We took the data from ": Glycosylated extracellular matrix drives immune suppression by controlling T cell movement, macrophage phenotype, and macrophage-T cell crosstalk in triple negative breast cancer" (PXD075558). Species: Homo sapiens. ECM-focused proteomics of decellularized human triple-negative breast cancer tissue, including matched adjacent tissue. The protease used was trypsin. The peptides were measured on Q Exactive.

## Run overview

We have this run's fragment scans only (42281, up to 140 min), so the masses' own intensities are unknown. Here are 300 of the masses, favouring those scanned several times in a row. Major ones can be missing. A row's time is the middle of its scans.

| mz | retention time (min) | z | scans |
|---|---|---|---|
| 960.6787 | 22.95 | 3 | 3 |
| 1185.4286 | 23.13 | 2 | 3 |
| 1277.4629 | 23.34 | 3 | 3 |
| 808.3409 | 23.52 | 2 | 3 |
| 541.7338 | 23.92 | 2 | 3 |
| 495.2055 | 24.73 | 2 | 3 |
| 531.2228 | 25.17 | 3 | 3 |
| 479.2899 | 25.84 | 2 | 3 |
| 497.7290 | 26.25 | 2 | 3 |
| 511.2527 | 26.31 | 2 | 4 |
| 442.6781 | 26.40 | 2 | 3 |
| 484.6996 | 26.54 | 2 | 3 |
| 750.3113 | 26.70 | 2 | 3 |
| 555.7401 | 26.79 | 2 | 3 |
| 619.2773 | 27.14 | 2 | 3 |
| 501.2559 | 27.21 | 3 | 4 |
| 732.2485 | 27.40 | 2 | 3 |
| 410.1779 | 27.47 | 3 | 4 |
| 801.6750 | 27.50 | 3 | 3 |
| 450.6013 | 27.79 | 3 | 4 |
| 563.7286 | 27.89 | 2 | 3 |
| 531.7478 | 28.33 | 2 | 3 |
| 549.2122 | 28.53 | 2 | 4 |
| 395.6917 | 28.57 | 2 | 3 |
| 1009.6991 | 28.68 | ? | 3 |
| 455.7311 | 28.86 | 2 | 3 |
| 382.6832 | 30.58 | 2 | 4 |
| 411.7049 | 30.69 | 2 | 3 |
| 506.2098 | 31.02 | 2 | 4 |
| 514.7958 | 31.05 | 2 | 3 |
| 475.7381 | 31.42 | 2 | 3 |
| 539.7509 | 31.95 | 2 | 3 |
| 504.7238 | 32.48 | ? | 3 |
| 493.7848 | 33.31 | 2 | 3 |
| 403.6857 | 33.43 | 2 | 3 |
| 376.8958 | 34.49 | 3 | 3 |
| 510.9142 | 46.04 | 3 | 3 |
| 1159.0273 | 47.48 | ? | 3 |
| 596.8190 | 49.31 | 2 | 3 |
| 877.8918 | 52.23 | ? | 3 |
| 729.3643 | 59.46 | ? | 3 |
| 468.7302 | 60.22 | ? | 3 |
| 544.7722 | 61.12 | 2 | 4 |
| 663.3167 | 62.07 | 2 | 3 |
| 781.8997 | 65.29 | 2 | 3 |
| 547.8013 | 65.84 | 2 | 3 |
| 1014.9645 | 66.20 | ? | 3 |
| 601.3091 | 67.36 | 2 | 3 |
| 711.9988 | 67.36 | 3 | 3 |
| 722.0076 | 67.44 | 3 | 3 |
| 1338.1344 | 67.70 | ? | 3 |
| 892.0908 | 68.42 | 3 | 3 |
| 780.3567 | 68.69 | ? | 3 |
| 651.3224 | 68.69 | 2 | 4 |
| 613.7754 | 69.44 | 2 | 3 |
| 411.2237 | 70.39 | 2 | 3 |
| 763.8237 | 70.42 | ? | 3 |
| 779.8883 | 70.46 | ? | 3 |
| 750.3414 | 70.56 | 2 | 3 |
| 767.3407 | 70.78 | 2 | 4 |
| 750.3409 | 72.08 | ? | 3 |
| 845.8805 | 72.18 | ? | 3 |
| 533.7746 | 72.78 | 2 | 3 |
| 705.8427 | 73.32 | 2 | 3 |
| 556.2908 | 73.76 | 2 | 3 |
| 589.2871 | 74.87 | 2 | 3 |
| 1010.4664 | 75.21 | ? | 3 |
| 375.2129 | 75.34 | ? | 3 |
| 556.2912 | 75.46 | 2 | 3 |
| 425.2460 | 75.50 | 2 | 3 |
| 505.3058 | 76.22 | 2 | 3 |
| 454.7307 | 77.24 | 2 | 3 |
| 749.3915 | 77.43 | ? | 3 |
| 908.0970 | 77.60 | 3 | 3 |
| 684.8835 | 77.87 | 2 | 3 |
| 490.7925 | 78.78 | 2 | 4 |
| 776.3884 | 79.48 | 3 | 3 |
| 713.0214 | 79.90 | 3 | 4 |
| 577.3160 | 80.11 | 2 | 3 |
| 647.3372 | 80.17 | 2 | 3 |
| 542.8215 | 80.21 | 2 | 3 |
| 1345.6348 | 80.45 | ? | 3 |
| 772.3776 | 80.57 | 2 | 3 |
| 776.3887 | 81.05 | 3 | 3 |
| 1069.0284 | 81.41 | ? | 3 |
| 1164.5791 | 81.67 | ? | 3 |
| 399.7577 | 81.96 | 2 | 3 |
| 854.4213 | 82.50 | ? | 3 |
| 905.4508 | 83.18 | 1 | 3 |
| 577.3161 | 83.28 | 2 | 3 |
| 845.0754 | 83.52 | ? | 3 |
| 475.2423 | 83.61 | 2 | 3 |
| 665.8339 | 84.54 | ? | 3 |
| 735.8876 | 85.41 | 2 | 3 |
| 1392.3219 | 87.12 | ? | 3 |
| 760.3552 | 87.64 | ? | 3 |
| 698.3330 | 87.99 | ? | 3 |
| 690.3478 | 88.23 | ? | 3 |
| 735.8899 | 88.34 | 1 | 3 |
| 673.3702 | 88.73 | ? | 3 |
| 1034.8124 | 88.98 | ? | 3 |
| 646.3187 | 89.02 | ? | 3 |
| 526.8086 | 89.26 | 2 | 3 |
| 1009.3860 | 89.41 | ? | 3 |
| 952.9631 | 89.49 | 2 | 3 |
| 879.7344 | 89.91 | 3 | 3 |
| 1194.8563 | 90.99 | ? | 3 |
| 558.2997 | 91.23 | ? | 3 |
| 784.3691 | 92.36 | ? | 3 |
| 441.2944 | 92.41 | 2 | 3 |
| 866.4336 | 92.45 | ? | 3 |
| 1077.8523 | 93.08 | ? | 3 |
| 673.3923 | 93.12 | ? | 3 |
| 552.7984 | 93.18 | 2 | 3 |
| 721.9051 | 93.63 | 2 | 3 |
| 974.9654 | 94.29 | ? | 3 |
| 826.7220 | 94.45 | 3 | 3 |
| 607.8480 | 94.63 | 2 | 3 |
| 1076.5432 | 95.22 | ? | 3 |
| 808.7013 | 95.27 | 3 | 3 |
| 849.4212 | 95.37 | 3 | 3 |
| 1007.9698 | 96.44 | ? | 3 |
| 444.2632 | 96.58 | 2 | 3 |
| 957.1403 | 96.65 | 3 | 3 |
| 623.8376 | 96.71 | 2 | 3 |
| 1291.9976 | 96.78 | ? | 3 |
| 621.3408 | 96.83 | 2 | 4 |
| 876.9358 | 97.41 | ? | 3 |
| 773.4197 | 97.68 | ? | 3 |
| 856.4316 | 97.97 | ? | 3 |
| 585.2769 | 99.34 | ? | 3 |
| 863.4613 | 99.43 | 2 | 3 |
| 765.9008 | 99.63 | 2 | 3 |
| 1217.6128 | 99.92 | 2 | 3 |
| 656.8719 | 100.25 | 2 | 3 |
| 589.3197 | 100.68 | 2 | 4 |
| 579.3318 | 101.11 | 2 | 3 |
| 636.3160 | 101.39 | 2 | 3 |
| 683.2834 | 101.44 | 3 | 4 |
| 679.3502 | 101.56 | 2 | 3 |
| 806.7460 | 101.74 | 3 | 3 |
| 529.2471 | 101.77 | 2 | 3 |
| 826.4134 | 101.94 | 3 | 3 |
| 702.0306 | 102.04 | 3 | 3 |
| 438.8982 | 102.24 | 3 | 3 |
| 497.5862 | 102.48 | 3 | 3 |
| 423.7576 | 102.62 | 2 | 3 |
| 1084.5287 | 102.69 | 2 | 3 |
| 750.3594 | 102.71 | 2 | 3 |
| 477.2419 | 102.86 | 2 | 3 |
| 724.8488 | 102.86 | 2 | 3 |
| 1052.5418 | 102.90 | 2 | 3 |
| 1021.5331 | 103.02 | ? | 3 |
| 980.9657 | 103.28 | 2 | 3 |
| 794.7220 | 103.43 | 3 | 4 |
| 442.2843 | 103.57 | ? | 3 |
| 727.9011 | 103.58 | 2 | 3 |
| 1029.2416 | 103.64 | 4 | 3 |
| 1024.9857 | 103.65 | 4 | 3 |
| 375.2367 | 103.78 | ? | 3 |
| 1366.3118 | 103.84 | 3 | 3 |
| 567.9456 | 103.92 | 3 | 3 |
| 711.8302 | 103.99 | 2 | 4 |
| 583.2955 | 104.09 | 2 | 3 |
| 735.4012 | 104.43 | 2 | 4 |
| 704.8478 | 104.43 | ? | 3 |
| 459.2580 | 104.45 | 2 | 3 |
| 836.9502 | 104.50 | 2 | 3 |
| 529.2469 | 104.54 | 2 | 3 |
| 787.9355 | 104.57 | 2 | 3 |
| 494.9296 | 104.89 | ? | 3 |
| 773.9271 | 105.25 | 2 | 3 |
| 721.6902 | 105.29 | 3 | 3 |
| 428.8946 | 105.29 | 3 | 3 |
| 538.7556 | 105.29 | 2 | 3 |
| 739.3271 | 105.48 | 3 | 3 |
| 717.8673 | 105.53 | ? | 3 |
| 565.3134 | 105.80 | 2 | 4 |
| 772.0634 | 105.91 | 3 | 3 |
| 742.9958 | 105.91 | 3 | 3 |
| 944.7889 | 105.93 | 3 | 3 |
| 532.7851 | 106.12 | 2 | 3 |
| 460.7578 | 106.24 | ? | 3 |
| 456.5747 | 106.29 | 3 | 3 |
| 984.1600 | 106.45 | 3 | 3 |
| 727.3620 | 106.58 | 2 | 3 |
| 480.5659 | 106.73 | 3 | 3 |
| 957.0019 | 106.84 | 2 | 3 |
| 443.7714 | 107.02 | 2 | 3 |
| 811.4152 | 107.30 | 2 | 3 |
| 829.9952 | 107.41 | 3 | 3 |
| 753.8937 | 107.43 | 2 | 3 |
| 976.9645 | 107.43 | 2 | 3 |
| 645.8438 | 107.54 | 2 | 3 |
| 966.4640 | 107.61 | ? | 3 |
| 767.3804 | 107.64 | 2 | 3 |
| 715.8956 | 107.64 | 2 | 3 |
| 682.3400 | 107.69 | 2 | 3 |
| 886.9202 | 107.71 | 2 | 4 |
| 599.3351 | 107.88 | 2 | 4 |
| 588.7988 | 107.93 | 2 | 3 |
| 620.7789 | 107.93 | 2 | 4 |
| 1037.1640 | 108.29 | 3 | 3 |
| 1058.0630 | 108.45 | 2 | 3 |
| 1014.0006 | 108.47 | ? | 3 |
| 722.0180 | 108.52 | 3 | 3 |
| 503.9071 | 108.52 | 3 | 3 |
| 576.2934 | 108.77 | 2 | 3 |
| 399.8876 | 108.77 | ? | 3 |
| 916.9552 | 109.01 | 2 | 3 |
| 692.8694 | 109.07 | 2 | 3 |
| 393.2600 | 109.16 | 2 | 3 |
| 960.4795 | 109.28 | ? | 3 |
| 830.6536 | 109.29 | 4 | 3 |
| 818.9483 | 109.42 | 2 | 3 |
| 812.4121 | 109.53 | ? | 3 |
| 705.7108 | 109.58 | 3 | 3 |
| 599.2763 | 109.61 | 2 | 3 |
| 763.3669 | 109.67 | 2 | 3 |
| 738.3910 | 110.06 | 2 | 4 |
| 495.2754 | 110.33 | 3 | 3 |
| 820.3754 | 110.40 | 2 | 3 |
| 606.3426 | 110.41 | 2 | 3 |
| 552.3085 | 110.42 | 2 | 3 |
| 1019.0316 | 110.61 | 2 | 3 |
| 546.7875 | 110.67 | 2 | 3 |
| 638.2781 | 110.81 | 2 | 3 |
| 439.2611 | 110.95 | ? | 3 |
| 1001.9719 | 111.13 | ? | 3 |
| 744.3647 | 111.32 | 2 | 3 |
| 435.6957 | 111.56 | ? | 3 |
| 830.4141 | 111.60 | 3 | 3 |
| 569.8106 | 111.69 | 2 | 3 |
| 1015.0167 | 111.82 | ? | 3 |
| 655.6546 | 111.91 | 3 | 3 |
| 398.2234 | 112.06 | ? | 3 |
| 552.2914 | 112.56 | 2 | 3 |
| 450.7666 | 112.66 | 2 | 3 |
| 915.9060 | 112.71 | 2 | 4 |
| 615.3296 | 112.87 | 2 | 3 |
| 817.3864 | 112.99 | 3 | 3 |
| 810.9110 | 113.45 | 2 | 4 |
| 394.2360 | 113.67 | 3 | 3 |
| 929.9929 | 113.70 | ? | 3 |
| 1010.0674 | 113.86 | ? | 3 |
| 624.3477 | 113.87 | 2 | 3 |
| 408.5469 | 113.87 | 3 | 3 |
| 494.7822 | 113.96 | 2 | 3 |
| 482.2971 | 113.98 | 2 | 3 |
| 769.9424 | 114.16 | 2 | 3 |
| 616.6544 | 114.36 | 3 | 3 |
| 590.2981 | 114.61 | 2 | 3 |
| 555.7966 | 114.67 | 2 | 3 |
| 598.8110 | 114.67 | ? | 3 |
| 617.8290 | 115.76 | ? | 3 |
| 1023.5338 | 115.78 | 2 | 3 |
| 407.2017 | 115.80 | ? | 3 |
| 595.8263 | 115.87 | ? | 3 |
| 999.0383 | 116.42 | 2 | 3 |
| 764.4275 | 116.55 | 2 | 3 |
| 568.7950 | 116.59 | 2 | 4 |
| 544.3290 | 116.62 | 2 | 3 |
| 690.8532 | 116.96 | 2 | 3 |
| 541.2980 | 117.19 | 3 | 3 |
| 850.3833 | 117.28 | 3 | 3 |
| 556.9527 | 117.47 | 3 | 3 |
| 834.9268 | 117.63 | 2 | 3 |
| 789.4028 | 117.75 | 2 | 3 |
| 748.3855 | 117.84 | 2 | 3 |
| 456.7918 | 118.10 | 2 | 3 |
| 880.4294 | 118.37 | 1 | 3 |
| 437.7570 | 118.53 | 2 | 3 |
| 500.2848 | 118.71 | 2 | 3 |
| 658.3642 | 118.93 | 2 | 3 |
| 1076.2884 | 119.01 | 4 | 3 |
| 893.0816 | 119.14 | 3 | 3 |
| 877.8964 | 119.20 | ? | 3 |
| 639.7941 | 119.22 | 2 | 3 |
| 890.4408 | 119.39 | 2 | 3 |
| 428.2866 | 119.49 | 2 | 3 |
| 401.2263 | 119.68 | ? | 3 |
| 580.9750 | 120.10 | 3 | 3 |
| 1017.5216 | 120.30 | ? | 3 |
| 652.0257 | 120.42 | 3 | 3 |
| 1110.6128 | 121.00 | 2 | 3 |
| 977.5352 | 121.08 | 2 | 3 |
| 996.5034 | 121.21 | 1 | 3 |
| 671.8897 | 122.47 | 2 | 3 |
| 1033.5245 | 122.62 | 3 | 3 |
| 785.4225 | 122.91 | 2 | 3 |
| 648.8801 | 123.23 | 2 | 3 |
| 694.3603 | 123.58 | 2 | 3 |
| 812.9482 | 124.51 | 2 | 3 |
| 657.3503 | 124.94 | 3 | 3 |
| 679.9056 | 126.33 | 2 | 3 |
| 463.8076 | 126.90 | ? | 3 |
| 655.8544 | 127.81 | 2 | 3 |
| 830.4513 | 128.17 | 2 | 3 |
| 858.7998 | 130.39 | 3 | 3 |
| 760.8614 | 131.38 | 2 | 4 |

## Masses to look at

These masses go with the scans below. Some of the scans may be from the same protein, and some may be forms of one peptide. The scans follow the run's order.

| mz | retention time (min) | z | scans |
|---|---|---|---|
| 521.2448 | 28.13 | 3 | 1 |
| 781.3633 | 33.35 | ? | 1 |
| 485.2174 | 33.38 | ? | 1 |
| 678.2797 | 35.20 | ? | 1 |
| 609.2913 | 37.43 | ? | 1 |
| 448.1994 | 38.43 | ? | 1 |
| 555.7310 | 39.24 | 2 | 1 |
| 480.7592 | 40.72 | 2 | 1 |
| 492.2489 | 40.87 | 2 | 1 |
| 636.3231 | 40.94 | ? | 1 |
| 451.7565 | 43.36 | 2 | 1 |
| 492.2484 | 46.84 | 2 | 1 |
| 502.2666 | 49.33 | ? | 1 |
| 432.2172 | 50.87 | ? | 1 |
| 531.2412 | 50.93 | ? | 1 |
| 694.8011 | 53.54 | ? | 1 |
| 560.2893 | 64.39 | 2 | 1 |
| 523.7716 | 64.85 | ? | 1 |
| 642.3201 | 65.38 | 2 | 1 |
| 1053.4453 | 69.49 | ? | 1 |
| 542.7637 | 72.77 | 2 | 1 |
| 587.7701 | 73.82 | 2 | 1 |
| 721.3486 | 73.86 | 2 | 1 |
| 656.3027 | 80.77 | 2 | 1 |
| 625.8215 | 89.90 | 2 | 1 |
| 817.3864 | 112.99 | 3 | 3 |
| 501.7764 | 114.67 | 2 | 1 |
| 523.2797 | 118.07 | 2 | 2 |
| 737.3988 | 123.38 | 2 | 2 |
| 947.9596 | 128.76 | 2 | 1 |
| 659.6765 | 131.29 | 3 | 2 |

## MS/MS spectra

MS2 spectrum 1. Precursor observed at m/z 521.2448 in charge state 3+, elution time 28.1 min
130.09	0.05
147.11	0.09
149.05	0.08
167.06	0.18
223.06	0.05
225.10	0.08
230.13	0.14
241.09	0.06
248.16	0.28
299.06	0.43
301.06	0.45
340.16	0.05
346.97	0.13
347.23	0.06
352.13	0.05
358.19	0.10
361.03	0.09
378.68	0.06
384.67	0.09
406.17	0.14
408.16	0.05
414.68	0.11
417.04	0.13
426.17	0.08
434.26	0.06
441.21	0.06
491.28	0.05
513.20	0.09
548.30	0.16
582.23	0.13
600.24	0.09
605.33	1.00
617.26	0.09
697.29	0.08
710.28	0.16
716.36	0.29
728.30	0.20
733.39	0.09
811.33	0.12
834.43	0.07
Fragment ions: 147.11 y1, 248.16 y2, 347.23 y3, 434.26 y4, 491.28 y5, 548.30 y6, 605.33 y7, 733.39 y8, 834.43 y9, 426.17 b4, 513.20 b5, 600.24 b6, 728.30 b7, 130.09 y1-NH3, 716.36 y8-NH3, 358.19 y8-H2O 2+, 408.16 b4-H2O, 582.23 b6-H2O, 710.28 b7-H2O, 811.33 b8-H2O, 406.17 b8-H2O 2+, 225.10 SH internal
Rank 1: (+43.01)-ASSHSSQTQGGGSVTK (prob. 85%) or other (prob. 15%)
From: Prelamin-A/C (LMNA, P02545)

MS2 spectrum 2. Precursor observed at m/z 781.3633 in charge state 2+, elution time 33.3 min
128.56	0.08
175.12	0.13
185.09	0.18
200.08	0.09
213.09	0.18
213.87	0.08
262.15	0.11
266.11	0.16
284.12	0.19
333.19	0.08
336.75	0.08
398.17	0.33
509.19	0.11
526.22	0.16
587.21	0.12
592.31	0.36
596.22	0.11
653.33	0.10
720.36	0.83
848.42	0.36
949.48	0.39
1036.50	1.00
Fragment ions: 175.12 y1, 262.15 y2, 333.19 y3, 592.31 y6, 720.36 y8, 848.42 y9, 949.48 y10, 1036.50 y11, 213.09 b2, 284.12 b3, 398.17 b4, 526.22 b5, 266.11 b3-H2O, 509.19 b5-NH3, 596.22 b6-NH3, 185.09 a2
Rank 1: DPANQSTQGASTAASR (prob. 99%)
From: Rho GTPase-activating protein 31 (ARHGAP31, Q2M1Z3)

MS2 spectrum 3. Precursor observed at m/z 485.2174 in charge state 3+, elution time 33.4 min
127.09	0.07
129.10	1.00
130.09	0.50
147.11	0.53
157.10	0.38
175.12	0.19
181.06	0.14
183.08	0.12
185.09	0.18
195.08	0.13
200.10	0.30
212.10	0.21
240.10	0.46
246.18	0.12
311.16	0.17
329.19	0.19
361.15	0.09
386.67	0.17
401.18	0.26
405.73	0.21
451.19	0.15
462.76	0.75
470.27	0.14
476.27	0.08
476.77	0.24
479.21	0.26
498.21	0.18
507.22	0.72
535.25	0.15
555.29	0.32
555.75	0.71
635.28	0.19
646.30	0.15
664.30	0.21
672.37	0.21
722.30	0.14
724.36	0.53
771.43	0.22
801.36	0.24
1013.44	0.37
Fragment ions: 147.11 y1, 246.18 y2, 535.25 y4, 664.30 y5, 801.36 y6, 401.18 y6 2+, 1013.44 y8, 507.22 y8 2+, 555.75 y9 2+, 130.09 y1-NH3, 498.21 y8-H2O 2+, 240.10 b2-NH3, 635.28 b6-H2O, 386.67 b7-H2O 2+, 451.19 b8-H2O 2+, 479.21 parent-H2O 3+, 157.10 SP-CO internal, 185.09 SP internal
Rank 1: QQSPPDHEEC(+57.02)VK (prob. 99%)
From: Anoctamin-1 (ANO1, Q5XXA6)

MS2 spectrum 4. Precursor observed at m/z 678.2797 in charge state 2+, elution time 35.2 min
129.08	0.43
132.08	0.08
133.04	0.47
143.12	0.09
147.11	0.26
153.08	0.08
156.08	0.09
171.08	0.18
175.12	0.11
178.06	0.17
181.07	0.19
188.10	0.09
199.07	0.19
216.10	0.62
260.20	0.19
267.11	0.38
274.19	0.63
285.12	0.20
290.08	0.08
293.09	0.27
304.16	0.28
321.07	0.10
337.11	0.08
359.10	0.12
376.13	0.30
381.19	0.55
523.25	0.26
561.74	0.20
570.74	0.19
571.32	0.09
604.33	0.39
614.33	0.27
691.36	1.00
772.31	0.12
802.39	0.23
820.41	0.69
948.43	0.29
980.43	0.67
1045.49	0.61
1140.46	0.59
Fragment ions: 147.11 y1, 260.20 y2, 604.33 y5, 691.36 y6, 820.41 y7, 980.43 y8, 1140.46 y9, 570.74 y9 2+, 216.10 b2, 376.13 b3, 802.39 y7-H2O, 561.74 y9-H2O 2+, 199.07 b2-NH3, 359.10 b3-NH3, 188.10 a2, 290.08 C(+57.02)E internal, 321.07 C(+57.02)C(+57.02) internal, 133.04 imm C(cam)
Rank 1: TNC(+57.02)C(+57.02)ESSEQIK (prob. 99%)
From: Small subunit processome component 20 homolog (UTP20, O75691)

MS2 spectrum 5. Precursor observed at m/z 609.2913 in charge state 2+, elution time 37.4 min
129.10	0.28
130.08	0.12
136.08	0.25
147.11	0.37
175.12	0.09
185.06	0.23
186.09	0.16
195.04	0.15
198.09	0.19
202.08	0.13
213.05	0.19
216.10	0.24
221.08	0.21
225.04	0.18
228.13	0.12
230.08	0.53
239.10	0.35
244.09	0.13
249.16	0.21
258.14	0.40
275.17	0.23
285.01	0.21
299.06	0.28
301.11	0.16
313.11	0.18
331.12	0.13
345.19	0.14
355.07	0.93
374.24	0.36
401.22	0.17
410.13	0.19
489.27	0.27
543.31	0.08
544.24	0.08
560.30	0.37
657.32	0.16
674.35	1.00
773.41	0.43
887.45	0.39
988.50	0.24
Fragment ions: 147.11 y1, 275.17 y2, 374.24 y3, 489.27 y4, 560.30 y5, 674.35 y6, 773.41 y7, 887.45 y8, 988.50 y9, 230.08 b2, 331.12 b3, 544.24 b5, 129.10 y1-H2O, 130.08 y1-NH3, 258.14 y2-NH3, 657.32 y6-NH3, 213.05 b2-NH3, 313.11 b3-H2O, 202.08 a2, 198.09 NT-H2O internal, 216.10 NT internal, 228.13 VQ internal, 301.11 NAD internal
Rank 1: DNTNVNADVQK (prob. 99%)
From: E3 ubiquitin-protein ligase MIB1 (MIB1, Q86YT6)

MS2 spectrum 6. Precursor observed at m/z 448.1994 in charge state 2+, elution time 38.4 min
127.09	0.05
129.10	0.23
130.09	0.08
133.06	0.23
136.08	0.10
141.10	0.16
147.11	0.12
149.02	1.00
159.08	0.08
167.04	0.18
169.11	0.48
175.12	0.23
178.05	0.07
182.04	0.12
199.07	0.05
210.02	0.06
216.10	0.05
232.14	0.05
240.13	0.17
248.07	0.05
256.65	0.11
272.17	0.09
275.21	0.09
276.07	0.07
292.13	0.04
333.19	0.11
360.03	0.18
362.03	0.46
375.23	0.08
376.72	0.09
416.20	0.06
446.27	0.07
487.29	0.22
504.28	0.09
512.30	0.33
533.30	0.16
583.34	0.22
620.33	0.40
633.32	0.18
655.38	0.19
Fragment ions: 175.12 y1, 232.14 y2, 333.19 y3, 446.27 y4, 533.30 y5, 620.33 y6, 276.07 b2, 248.07 a2
Rank 1: DC(+57.02)SSLTGR (prob. 99%)
From: Death domain-associated protein 6 (DAXX, Q9UER7)

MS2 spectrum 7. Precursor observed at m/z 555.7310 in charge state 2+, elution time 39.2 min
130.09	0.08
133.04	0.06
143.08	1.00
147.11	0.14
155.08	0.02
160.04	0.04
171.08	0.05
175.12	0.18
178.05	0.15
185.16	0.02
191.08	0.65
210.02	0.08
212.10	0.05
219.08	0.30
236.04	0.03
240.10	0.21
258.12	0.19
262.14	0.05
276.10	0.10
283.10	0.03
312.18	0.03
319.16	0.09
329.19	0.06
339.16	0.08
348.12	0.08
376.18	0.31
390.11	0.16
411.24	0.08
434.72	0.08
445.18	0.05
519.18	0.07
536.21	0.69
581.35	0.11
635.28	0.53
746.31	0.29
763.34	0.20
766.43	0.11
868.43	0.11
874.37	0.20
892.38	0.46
Fragment ions: 147.11 y1, 262.14 y2, 319.16 y3, 376.18 y4, 536.21 y5, 635.28 y6, 763.34 y7, 892.38 y8, 219.08 b2, 348.12 b3, 130.09 y1-NH3, 519.18 y5-NH3, 746.31 y7-NH3, 874.37 y8-H2O, 191.08 a2, 390.11 C(+57.02)GGD internal, 445.18 QVC(+57.02)G internal, 133.04 imm C(cam)
Rank 1: SMEQVC(+57.02)GGDK (prob. 99%)
From: Atlastin-2 (ATL2, Q8NHH9)

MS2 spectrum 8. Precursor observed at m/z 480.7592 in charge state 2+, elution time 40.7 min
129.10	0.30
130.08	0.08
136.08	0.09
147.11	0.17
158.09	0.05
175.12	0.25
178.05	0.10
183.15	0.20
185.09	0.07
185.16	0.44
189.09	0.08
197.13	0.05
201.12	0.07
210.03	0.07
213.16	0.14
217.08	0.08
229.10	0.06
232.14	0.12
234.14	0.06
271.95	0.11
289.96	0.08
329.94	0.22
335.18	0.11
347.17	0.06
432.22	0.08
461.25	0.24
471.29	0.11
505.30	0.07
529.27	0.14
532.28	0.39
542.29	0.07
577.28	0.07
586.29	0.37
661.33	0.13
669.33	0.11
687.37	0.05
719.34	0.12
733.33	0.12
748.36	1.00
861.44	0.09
Fragment ions: 175.12 y1, 461.25 y5, 532.28 y6, 661.33 y7, 748.36 y8, 861.44 y9, 213.16 b2, 158.09 y1-NH3, 185.16 a2, 189.09 SE-CO internal, 201.12 LS internal, 217.08 SE internal
Rank 1: VLSEAGSAAR (prob. 99%)
From: Zinc finger protein Rlf (RLF, Q13129)

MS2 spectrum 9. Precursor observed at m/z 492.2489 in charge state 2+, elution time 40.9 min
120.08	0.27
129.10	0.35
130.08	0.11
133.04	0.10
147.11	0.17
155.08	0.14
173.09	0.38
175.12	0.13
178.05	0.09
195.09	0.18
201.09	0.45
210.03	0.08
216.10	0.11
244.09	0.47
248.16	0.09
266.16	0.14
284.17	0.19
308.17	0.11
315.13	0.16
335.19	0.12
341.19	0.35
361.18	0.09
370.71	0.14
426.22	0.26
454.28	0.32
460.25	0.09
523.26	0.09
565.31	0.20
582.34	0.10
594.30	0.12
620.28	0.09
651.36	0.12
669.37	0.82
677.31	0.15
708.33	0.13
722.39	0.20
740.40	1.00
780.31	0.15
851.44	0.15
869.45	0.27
Fragment ions: 147.11 y1, 284.17 y2, 341.19 y3, 454.28 y4, 582.34 y5, 669.37 y6, 335.19 y6 2+, 740.40 y7, 370.71 y7 2+, 869.45 y8, 244.09 b2, 315.13 b3, 129.10 y1-H2O, 130.08 y1-NH3, 266.16 y2-H2O, 565.31 y5-NH3, 651.36 y6-H2O, 722.39 y7-H2O, 851.44 y8-H2O, 426.22 y8-H2O 2+, 216.10 a2, 173.09 EA-CO internal, 195.09 GH internal, 201.09 EA internal
Rank 1: (+43.01)-AEASQLGHK (prob. 90%)
From: Talin-1 (TLN1, Q9Y490)

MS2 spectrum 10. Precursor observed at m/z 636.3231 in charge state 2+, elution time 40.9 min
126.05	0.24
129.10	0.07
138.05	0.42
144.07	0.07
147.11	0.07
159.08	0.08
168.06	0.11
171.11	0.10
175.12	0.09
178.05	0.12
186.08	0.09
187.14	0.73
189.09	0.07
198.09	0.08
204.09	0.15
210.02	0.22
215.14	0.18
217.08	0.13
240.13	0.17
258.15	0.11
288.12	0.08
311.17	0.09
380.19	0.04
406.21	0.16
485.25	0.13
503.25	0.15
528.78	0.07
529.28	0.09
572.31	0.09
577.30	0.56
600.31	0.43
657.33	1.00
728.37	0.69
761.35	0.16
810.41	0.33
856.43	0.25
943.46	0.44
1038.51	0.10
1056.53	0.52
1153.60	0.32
Fragment ions: 175.12 y1, 406.21 y4, 503.25 y5, 600.31 y6, 657.33 y7, 728.37 y8, 856.43 y9, 943.46 y10, 171.11 b2, 258.15 b3, 485.25 y5-H2O, 240.13 b3-H2O, 311.17 b4-H2O, 159.08 SA internal
Rank 1: LGSASQAGPPGSSR (prob. 99%)
From: Forkhead box protein J2 (FOXJ2, Q9P0K8)

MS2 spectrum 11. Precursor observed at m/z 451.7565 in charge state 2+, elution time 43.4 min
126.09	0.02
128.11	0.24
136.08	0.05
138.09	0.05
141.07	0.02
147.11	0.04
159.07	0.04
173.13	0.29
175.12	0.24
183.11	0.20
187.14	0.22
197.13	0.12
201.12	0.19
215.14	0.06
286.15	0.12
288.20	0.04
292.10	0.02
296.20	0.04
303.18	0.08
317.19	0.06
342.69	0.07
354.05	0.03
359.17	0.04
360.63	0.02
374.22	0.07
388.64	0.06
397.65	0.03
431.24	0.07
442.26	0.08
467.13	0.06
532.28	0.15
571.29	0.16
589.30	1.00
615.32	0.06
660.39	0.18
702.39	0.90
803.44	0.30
Fragment ions: 175.12 y1, 303.18 y2, 431.24 y3, 532.28 y4, 589.30 y5, 702.39 y6, 803.44 y7, 201.12 b2, 286.15 y2-NH3, 571.29 y5-H2O, 342.69 y6-H2O 2+, 183.11 b2-H2O, 296.20 b3-H2O, 173.13 a2, 141.07 GT-H2O internal, 159.07 GT internal, 187.14 TL-CO internal, 215.14 TL internal
Rank 1: VTLGTQQR (prob. 99%)
From: Schlafen family member 5 (SLFN5, Q08AF3)

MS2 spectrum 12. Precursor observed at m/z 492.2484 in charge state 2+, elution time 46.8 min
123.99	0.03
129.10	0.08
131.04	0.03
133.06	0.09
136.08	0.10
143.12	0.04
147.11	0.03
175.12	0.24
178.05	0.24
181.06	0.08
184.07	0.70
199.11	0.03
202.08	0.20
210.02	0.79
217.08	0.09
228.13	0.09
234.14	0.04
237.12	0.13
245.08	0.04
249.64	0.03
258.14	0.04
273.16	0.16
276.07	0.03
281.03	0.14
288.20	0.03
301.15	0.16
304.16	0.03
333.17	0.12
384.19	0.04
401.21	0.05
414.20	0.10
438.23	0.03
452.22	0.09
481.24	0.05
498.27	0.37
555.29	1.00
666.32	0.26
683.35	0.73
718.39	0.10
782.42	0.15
Fragment ions: 175.12 y1, 304.16 y2, 401.21 y3, 498.27 y4, 249.64 y4 2+, 555.29 y5, 683.35 y6, 782.42 y7, 131.04 b1, 202.08 b2, 301.15 b3, 384.19 y3-NH3, 481.24 y4-NH3, 666.32 y6-NH3, 333.17 y6-H2O 2+, 184.07 b2-H2O, 273.16 a3, 228.13 VQ internal
Rank 1: (+43.01)-SAVQGPPER (prob. 90%)
From: Immunoglobulin heavy constant alpha 1 (IGHA1, P01876) (or a close relative)

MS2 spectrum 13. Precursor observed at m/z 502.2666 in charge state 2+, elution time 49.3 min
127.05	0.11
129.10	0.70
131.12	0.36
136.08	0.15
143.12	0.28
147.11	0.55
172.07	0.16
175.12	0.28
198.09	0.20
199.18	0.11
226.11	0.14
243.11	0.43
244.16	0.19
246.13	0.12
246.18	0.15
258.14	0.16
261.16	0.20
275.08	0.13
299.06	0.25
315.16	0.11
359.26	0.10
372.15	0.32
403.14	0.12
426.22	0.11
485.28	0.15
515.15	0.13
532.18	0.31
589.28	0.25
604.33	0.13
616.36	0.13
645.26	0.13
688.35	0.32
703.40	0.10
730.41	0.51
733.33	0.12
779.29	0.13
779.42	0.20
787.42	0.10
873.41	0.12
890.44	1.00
Fragment ions: 147.11 y1, 246.18 y2, 359.26 y3, 616.36 y5, 730.41 y6, 890.44 y7, 645.26 b5, 129.10 y1-H2O, 873.41 y7-NH3, 246.13 a2, 372.15 NQE internal, 403.14 C(+57.02)NQ internal, 532.18 C(+57.02)NQE internal
Rank 1: IC(+57.02)NQEIVK (prob. 99%)
From: Vesicle transport protein SEC20 (BNIP1, Q12981)

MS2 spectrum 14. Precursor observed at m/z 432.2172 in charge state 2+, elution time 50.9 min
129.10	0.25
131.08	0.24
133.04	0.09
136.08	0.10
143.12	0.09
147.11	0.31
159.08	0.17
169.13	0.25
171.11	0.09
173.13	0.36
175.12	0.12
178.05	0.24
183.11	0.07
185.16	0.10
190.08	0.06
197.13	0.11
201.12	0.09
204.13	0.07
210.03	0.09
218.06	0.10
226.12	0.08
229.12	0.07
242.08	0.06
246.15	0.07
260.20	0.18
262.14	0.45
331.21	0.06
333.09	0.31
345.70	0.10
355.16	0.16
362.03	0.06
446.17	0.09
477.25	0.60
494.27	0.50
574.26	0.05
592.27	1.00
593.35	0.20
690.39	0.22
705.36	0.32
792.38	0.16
Fragment ions: 147.11 y1, 260.20 y2, 477.25 y4, 592.27 y5, 705.36 y6, 792.38 y7, 159.08 b2, 129.10 y1-H2O, 574.26 y5-H2O, 131.08 a2, 333.09 DGC(+57.02) internal, 446.17 IDGC(+57.02) internal, 133.04 imm C(cam)
Rank 1: ASIDGC(+57.02)IK (prob. 99%)
From: Schlafen family member 5 (SLFN5, Q08AF3)

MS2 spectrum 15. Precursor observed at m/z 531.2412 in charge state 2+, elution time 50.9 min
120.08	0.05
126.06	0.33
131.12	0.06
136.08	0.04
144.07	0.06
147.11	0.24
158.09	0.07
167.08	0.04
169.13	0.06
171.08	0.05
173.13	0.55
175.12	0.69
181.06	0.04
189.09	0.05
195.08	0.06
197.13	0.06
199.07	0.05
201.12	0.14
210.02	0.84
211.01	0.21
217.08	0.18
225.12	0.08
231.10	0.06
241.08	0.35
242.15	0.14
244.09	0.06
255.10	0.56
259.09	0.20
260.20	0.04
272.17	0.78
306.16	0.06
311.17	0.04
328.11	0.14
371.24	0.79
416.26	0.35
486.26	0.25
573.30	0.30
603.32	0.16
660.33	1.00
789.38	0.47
Fragment ions: 175.12 y1, 272.17 y2, 371.24 y3, 486.26 y4, 573.30 y5, 660.33 y6, 789.38 y7, 144.07 b1, 158.09 y1-NH3, 255.10 b2-H2O, 169.13 VP-CO internal, 189.09 ES-CO internal, 197.13 VP internal, 199.07 ES-H2O internal, 217.08 ES internal, 231.10 EE-CO internal, 241.08 EE-H2O internal, 259.09 EE internal
Rank 1: (+42.01)-TEESSDVPR (prob. 99%)
From: F-actin-uncapping protein LRRC16A (CARMIL1, Q5VZK9)

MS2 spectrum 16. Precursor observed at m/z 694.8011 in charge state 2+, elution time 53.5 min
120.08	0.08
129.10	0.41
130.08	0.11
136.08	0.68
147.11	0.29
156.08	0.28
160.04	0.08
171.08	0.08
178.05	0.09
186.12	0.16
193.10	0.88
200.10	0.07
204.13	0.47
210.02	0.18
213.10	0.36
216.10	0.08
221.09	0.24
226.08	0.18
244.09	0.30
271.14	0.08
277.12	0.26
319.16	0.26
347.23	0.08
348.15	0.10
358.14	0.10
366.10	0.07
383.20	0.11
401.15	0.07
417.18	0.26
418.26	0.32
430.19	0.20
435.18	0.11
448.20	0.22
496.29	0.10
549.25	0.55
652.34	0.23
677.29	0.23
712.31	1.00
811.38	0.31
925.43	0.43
Fragment ions: 147.11 y1, 204.13 y2, 319.16 y3, 448.20 y4, 549.25 y5, 712.31 y6, 811.38 y7, 925.43 y8, 221.09 b2, 677.29 b6, 129.10 y1-H2O, 130.08 y1-NH3, 186.12 y2-H2O, 430.19 y4-H2O, 193.10 a2, 216.10 NE-CO internal, 226.08 NE-H2O internal, 244.09 NE internal, 358.14 NEN internal, 136.08 imm Y
Rank 1: GYNENVYTEDGK (prob. 99%)
From: Mediator of RNA polymerase II transcription subunit 27 (MED27, Q6P2C8)

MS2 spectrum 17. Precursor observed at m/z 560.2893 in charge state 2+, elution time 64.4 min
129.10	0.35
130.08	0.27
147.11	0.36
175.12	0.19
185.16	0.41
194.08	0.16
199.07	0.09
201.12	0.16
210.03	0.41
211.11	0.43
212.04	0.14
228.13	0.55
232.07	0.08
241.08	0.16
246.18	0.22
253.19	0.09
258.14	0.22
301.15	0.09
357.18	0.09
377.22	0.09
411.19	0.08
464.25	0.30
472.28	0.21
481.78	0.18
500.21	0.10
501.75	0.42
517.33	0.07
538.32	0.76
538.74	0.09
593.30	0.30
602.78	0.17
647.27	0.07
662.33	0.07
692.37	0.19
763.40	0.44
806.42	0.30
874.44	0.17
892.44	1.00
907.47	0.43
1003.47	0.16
Fragment ions: 147.11 y1, 246.18 y2, 377.22 y3, 464.25 y4, 593.30 y5, 692.37 y6, 763.40 y7, 892.44 y8, 228.13 b2, 357.18 b3, 129.10 y1-H2O, 130.08 y1-NH3, 874.44 y8-H2O, 1003.47 y9-NH3, 501.75 y9-H2O 2+, 211.11 b2-NH3, 411.19 b4-NH3
Rank 1: VQEAVESMVK (prob. 99%)
From: Protein FAM136A (FAM136A, Q96C01)

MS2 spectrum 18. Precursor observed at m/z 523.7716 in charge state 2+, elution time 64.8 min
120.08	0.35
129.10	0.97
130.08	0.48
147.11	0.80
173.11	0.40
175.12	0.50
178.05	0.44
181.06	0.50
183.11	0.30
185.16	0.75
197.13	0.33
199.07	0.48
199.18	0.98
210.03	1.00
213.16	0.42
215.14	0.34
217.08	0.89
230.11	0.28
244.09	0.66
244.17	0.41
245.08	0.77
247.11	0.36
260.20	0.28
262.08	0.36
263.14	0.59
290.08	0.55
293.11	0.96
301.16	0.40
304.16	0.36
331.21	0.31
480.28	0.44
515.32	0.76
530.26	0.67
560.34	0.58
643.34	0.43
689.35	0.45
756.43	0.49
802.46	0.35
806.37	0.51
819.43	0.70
Fragment ions: 147.11 y1, 260.20 y2, 560.34 y6, 245.08 b2, 129.10 y1-H2O, 217.08 a2
Rank 1: DEEISAAAIK (prob. 90%)
From: Rho-associated protein kinase 2 (ROCK2, O75116)

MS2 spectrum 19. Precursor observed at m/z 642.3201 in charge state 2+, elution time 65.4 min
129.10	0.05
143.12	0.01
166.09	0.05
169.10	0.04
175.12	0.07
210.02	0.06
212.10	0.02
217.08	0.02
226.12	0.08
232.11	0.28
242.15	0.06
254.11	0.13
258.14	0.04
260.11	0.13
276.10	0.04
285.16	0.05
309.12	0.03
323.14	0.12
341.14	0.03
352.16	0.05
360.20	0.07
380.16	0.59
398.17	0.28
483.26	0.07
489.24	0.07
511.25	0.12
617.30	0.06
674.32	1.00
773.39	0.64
Fragment ions: 175.12 y1, 360.20 y3, 489.24 y4, 617.30 y5, 674.32 y6, 773.39 y7, 254.11 b3, 341.14 b4, 398.17 b5, 511.25 b6, 323.14 b4-H2O, 380.16 b5-H2O, 226.12 a3, 483.26 a6, 258.14 SGL internal, 285.16 VGQ internal
Rank 1: (-17.03)-QAASGLVGQENAR (prob. 99%)
From: RuvB-like 1 (RUVBL1, Q9Y265)

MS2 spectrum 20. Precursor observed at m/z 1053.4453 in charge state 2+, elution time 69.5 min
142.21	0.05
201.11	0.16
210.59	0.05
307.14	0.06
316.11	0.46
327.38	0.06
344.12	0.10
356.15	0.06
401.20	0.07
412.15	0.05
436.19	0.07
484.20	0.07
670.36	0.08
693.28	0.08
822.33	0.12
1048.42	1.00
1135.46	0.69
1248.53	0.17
Fragment ions: 307.14 y2, 436.19 y3, 693.28 y5, 822.33 y6, 1048.42 y8, 1135.46 y9, 1248.53 y10, 316.11 b3, 484.20 PEEQ internal
Rank 1: AEDIENDALSPEEQEEC(+57.02)K (prob. 90%)
From: E3 SUMO-protein ligase RanBP2 (RANBP2, P49792)

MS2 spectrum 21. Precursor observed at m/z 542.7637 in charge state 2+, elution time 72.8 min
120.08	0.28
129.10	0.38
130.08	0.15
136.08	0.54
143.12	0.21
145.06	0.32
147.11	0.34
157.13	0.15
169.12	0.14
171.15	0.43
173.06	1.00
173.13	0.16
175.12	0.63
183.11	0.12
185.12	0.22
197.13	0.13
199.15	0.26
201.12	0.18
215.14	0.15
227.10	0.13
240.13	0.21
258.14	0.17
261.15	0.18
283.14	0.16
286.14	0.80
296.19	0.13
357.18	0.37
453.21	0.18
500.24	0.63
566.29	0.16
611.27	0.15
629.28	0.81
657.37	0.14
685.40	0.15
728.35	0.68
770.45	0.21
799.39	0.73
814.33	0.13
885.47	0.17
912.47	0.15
Fragment ions: 175.12 y1, 500.24 y4, 629.28 y5, 728.35 y6, 799.39 y7, 912.47 y8, 173.06 b1, 286.14 b2, 357.18 b3, 611.27 y5-H2O, 145.06 a1, 258.14 a2
Rank 1: (+43.01)-ELAVEGMHR (prob. 90%)
From: Leucine--tRNA ligase, cytoplasmic (LARS1, Q9P2J5)

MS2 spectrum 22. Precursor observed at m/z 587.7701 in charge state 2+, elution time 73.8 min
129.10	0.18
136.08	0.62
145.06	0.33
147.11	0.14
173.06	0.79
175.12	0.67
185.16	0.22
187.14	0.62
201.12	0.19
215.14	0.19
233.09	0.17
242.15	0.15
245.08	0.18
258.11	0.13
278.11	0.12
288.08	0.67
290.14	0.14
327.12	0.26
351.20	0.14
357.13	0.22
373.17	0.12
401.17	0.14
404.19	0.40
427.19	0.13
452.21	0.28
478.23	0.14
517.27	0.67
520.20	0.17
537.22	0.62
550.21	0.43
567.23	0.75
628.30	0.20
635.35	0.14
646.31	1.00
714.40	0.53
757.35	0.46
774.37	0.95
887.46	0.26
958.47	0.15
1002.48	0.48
Fragment ions: 175.12 y1, 290.14 y2, 404.19 y3, 517.27 y4, 646.31 y5, 774.37 y6, 887.46 y7, 1002.48 y8, 173.06 b1, 288.08 b2, 401.17 b3, 628.30 y5-H2O, 757.35 y6-NH3, 145.06 a1, 373.17 a3, 242.15 LQ internal, 258.11 QE internal
Rank 1: (+43.01)-EDLQELNDR (prob. 90%)
From: Prelamin-A/C (LMNA, P02545)

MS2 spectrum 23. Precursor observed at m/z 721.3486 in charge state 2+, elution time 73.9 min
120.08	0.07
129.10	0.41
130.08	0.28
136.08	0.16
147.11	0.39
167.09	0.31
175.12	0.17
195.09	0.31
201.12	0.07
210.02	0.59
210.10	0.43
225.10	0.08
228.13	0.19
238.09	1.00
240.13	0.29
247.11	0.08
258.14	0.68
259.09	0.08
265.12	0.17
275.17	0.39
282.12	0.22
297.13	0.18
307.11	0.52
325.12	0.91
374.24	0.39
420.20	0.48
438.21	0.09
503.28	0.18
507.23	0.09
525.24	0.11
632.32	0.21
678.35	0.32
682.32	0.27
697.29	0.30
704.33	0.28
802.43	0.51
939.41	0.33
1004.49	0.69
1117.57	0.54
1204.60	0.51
Fragment ions: 147.11 y1, 275.17 y2, 374.24 y3, 503.28 y4, 632.32 y5, 802.43 y7, 1004.49 y9, 1117.57 y10, 1204.60 y11, 238.09 b2, 325.12 b3, 438.21 b4, 525.24 b5, 697.29 b7, 939.41 b9, 129.10 y1-H2O, 130.08 y1-NH3, 258.14 y2-NH3, 307.11 b3-H2O, 420.20 b4-H2O, 507.23 b5-H2O, 210.10 a2, 297.13 a3, 201.12 SL internal, 225.10 HS internal, 228.13 VQ internal, 259.09 EE internal
Rank 1: (+43.01)-GHSLSDGLEEVQK (prob. 90%)
From: Metaxin-2 (MTX2, O75431)

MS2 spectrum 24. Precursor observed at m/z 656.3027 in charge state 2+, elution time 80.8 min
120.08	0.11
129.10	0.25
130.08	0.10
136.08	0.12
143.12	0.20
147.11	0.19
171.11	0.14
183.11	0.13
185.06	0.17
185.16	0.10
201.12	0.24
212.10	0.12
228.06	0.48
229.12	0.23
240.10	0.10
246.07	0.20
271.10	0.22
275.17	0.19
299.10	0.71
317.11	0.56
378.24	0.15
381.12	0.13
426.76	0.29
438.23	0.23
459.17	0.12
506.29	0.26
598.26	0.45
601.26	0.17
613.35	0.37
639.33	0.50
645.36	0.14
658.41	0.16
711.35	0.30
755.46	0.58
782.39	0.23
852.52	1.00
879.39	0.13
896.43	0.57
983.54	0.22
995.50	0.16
Fragment ions: 147.11 y1, 275.17 y3, 438.23 y4, 598.26 y5, 711.35 y6, 782.39 y7, 896.43 y8, 995.50 y9, 246.07 b2, 317.11 b3, 601.26 b6, 129.10 y1-H2O, 130.08 y1-NH3, 201.12 y2-NH3, 879.39 y8-NH3, 228.06 b2-H2O, 299.10 b3-H2O, 143.12 AV-CO internal, 171.11 AV internal, 381.12 C(+57.02)YG internal, 136.08 imm Y
Rank 1: (+43.01)-DSAVNAIC(+57.02)YGAK (prob. 85%) or other (prob. 15%)
From: H/ACA ribonucleoprotein complex subunit DKC1 (DKC1, O60832)

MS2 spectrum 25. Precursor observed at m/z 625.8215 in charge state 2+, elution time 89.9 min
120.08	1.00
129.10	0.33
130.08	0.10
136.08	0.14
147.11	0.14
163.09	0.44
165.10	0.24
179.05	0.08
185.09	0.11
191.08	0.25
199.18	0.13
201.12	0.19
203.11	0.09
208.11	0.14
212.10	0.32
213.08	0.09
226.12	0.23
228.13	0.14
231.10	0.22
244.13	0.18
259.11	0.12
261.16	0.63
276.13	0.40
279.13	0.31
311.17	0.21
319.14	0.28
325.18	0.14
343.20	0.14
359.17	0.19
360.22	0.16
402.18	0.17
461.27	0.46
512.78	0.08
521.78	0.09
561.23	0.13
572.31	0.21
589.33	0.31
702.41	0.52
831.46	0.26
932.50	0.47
Fragment ions: 147.11 y1, 261.16 y2, 360.22 y3, 461.27 y4, 589.33 y5, 702.41 y6, 831.46 y7, 932.50 y8, 191.08 b1, 319.14 b2, 129.10 y1-H2O, 130.08 y1-NH3, 244.13 y2-NH3, 343.20 y3-NH3, 572.31 y5-NH3, 521.78 y9-H2O 2+, 402.18 b3-H2O, 163.09 a1, 201.12 TV internal, 213.08 TE-H2O internal, 231.10 TE internal, 120.08 imm F
Rank 1: (+43.01)-FQTEIQTVNK (prob. 90%)
From: Aspartate--tRNA ligase, cytoplasmic (DARS1, P14868)

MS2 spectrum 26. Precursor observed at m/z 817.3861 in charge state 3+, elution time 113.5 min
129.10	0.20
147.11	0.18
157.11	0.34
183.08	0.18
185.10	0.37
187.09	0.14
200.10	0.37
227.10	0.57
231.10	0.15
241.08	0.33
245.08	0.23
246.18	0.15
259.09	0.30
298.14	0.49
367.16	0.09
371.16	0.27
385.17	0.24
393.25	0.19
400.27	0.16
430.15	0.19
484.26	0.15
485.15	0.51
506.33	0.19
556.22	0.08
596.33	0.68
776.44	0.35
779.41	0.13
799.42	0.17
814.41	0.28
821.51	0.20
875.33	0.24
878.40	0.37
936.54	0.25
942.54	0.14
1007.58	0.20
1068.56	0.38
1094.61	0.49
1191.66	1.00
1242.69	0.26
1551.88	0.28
Fragment ions: 147.11 y1, 246.18 y2, 393.25 y3, 506.33 y4, 821.51 y7, 936.54 y8, 1007.58 y9, 1094.61 y10, 1191.66 y11, 596.33 y11 2+, 259.09 b2, 875.33 b8, 129.10 y1-H2O, 779.41 y15-H2O 2+, 241.08 b2-H2O, 485.15 b4-H2O, 231.10 a2, 227.10 EP internal, 245.08 ED internal, 298.14 PEA internal, 371.16 SGEP internal, 385.17 PEAS internal
Rank 1: EEEDVSGEPEASPSADTTILFVK (prob. 99%)
From: Translocon-associated protein subunit alpha (SSR1, P43307)

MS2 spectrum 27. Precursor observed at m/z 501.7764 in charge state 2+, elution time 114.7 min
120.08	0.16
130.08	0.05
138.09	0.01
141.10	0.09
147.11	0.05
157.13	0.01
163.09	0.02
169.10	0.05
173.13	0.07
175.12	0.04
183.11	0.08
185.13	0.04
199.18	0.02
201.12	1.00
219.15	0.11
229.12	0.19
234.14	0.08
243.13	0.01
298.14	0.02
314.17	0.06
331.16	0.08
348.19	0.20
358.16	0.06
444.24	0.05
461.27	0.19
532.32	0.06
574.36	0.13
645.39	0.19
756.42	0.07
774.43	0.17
Fragment ions: 147.11 y1, 234.14 y2, 348.19 y3, 461.27 y4, 574.36 y5, 645.39 y6, 774.43 y7, 229.12 b2, 358.16 b3, 130.08 y1-NH3, 331.16 y3-NH3, 444.24 y4-NH3, 756.42 y7-H2O, 201.12 a2, 157.13 AL-CO internal, 185.13 AL internal, 243.13 LE internal, 314.17 LEA internal
Rank 1: DLEALLNSK (prob. 99%)
From: Prelamin-A/C (LMNA, P02545)

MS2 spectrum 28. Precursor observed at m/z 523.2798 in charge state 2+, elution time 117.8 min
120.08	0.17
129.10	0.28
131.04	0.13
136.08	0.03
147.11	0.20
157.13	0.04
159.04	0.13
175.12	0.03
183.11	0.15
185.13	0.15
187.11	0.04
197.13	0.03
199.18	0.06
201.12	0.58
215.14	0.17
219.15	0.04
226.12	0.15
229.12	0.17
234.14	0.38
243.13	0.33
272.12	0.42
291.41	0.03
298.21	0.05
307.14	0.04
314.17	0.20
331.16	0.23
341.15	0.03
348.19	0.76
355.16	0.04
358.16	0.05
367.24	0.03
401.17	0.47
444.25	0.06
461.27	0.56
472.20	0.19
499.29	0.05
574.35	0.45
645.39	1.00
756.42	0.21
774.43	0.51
Relative to scan 27, the neutral mass is about 43.01 Da heavier. The peaks in common include scan 27's y1, y2, y3, y4, y5, y6 and y7. Moved by the same mass: scan 27's b2 to 272.12, b3 to 401.17.
Fragment ions: 147.11 y1, 234.14 y2, 348.19 y3, 461.27 y4, 574.35 y5, 645.39 y6, 774.43 y7, 159.04 b1, 272.12 b2, 401.17 b3, 472.20 b4, 129.10 y1-H2O, 331.16 y3-NH3, 444.25 y4-NH3, 756.42 y7-H2O, 131.04 a1, 157.13 AL-CO internal, 185.13 AL internal, 215.14 LE-CO internal, 243.13 LE internal, 298.21 ALL internal, 314.17 LEA internal
Rank 1: (+43.01)-DLEALLNSK (prob. 90%)
From: Prelamin-A/C (LMNA, P02545)

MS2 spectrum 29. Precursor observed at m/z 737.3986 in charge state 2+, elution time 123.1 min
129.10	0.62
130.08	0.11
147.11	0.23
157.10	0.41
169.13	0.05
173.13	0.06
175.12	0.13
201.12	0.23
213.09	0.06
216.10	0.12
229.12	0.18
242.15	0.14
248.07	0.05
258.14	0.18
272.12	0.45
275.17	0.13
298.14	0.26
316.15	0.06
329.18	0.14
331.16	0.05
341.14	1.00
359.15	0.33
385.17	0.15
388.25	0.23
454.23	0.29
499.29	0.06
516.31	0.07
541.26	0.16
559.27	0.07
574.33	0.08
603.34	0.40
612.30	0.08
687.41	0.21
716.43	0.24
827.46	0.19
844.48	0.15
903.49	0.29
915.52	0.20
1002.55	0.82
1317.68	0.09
Fragment ions: 147.11 y1, 275.17 y2, 388.25 y3, 516.31 y4, 603.34 y5, 716.43 y6, 844.48 y7, 915.52 y8, 1002.55 y9, 1317.68 y12, 157.10 b1, 272.12 b2, 359.15 b3, 559.27 b5, 130.08 y1-NH3, 258.14 y2-NH3, 499.29 y4-NH3, 827.46 y7-NH3, 341.14 b3-H2O, 454.23 b4-H2O, 541.26 b5-H2O, 612.30 b6-H2O, 129.10 a1, 331.16 a3, 173.13 SL-CO internal, 201.12 SL internal, 216.10 SQ internal, 242.15 QL internal, 298.14 DSL-H2O internal, 316.15 DSL internal, 329.18 QLS internal
Rank 1: (+43.01)-IDSLSAQLSQLQK (prob. 90%)
From: Prelamin-A/C (LMNA, P02545)

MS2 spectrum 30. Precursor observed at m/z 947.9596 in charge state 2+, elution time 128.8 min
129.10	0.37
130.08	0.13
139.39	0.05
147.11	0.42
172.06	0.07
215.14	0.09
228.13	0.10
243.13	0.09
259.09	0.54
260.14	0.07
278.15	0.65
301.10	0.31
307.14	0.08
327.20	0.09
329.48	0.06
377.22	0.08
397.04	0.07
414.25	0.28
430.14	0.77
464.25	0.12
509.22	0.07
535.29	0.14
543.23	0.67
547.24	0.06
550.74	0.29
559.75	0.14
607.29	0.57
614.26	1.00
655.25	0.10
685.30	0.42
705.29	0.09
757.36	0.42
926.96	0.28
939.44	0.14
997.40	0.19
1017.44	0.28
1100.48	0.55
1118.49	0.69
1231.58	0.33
Fragment ions: 147.11 y1, 278.15 y2, 377.22 y3, 464.25 y4, 535.29 y5, 414.25 b3, 757.36 b6, 1017.44 b8, 1118.49 b9, 559.75 b9 2+, 1231.58 b10, 129.10 y1-H2O, 130.08 y1-NH3, 260.14 y2-H2O, 1100.48 b9-H2O, 550.74 b9-H2O 2+, 607.29 b10-H2O 2+, 939.44 parent-NH3 2+, 215.14 TI internal, 243.13 IE internal
Rank 1: (+43.01)-TIRPMDMETIEASVMK (prob. 75%) or other (prob. 25%)
From: Pyruvate dehydrogenase E1 component subunit beta, mitochondrial (PDHB, P11177), if the peptide is right

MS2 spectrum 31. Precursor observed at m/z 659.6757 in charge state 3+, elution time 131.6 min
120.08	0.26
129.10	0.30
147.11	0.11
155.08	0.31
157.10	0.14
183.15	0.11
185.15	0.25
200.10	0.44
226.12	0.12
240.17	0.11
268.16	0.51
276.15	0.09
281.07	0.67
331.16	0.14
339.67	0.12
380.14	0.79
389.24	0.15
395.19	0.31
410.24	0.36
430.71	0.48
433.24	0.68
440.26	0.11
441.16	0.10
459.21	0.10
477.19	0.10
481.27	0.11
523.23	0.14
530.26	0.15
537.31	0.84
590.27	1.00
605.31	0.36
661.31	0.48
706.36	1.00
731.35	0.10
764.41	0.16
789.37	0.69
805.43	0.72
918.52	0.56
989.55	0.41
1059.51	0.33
Fragment ions: 147.11 y1, 276.15 y2, 389.24 y3, 605.31 y5, 706.36 y6, 805.43 y7, 918.52 y8, 989.55 y9, 281.07 b2, 380.14 b3, 477.19 b4, 590.27 b5, 661.31 b6, 331.16 b6 2+, 789.37 b7, 395.19 b7 2+, 430.71 b8 2+, 1059.51 b10, 129.10 y1-H2O, 200.10 AQ internal, 410.24 PLAQ internal, 459.21 SELE internal, 481.27 PLAQA internal
Rank 1: C(+39.99)HVPLAQAQALVTSELEK (prob. 75%) or other (prob. 25%)
From: Protein FAM136A (FAM136A, Q96C01), if the peptide is right

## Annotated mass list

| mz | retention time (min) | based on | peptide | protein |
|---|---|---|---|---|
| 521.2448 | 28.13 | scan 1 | (+43.01)-ASSHSSQTQGGGSVTK | LMNA |
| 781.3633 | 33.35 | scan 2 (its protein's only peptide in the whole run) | DPANQSTQGASTAASR | ARHGAP31 (rests on one peptide) |
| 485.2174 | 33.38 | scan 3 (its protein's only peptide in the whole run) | QQSPPDHEEC(+57.02)VK | ANO1 (rests on one peptide) |
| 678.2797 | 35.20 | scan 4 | TNC(+57.02)C(+57.02)ESSEQIK | UTP20 |
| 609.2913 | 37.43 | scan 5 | DNTNVNADVQK | MIB1 |
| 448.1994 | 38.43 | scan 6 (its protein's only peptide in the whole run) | DC(+57.02)SSLTGR | DAXX (rests on one peptide) |
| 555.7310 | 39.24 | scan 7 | SMEQVC(+57.02)GGDK | ATL2 |
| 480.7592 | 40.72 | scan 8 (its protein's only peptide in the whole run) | VLSEAGSAAR | RLF (rests on one peptide) |
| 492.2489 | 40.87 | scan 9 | (+43.01)-AEASQLGHK | TLN1 |
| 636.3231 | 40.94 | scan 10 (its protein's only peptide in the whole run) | LGSASQAGPPGSSR | FOXJ2 (rests on one peptide) |
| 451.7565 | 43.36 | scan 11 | VTLGTQQR | SLFN5 |
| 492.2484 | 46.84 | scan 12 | (+43.01)-SAVQGPPER | IGHA1 (or a close relative) |
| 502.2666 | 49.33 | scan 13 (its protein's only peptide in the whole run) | IC(+57.02)NQEIVK | BNIP1 (rests on one peptide) |
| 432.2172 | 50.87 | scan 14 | ASIDGC(+57.02)IK | SLFN5 |
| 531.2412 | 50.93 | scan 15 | (+42.01)-TEESSDVPR | CARMIL1 |
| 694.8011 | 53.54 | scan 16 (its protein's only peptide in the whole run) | GYNENVYTEDGK | MED27 (rests on one peptide) |
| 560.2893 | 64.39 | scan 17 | VQEAVESMVK | FAM136A |
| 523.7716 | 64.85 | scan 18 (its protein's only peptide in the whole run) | DEEISAAAIK | ROCK2 (rests on one peptide) |
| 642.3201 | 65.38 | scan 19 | (-17.03)-QAASGLVGQENAR | RUVBL1 |
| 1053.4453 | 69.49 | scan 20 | AEDIENDALSPEEQEEC(+57.02)K | RANBP2 |
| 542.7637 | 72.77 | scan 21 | (+43.01)-ELAVEGMHR | LARS1 |
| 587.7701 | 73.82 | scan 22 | (+43.01)-EDLQELNDR | LMNA |
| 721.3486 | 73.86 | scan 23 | (+43.01)-GHSLSDGLEEVQK | MTX2 |
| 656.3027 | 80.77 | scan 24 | (+43.01)-DSAVNAIC(+57.02)YGAK | DKC1 |
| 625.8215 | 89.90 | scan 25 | (+43.01)-FQTEIQTVNK | DARS1 |
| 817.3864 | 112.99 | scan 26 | EEEDVSGEPEASPSADTTILFVK | SSR1 |
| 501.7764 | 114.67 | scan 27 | DLEALLNSK | LMNA |
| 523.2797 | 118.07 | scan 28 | (+43.01)-DLEALLNSK | LMNA |
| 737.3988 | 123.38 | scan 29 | (+43.01)-IDSLSAQLSQLQK | LMNA |
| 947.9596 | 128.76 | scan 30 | (+43.01)-TIRPMDMETIEASVMK (uncertain) | PDHB, if the peptide is right |
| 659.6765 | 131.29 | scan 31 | C(+39.99)HVPLAQAQALVTSELEK (uncertain) | FAM136A, if the peptide is right |

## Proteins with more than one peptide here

- Scans 1, 22, 27, 28 and 29: 4 peptides of Prelamin-A/C (LMNA, P02545). These scans cover residues 33-41, 136-144, 299-311 and 402-417 of its 664 residues.
- Scans 11 and 14: 2 peptides of Schlafen family member 5 (SLFN5, Q08AF3). These scans cover residues 21-28 and 253-260 of its 891 residues.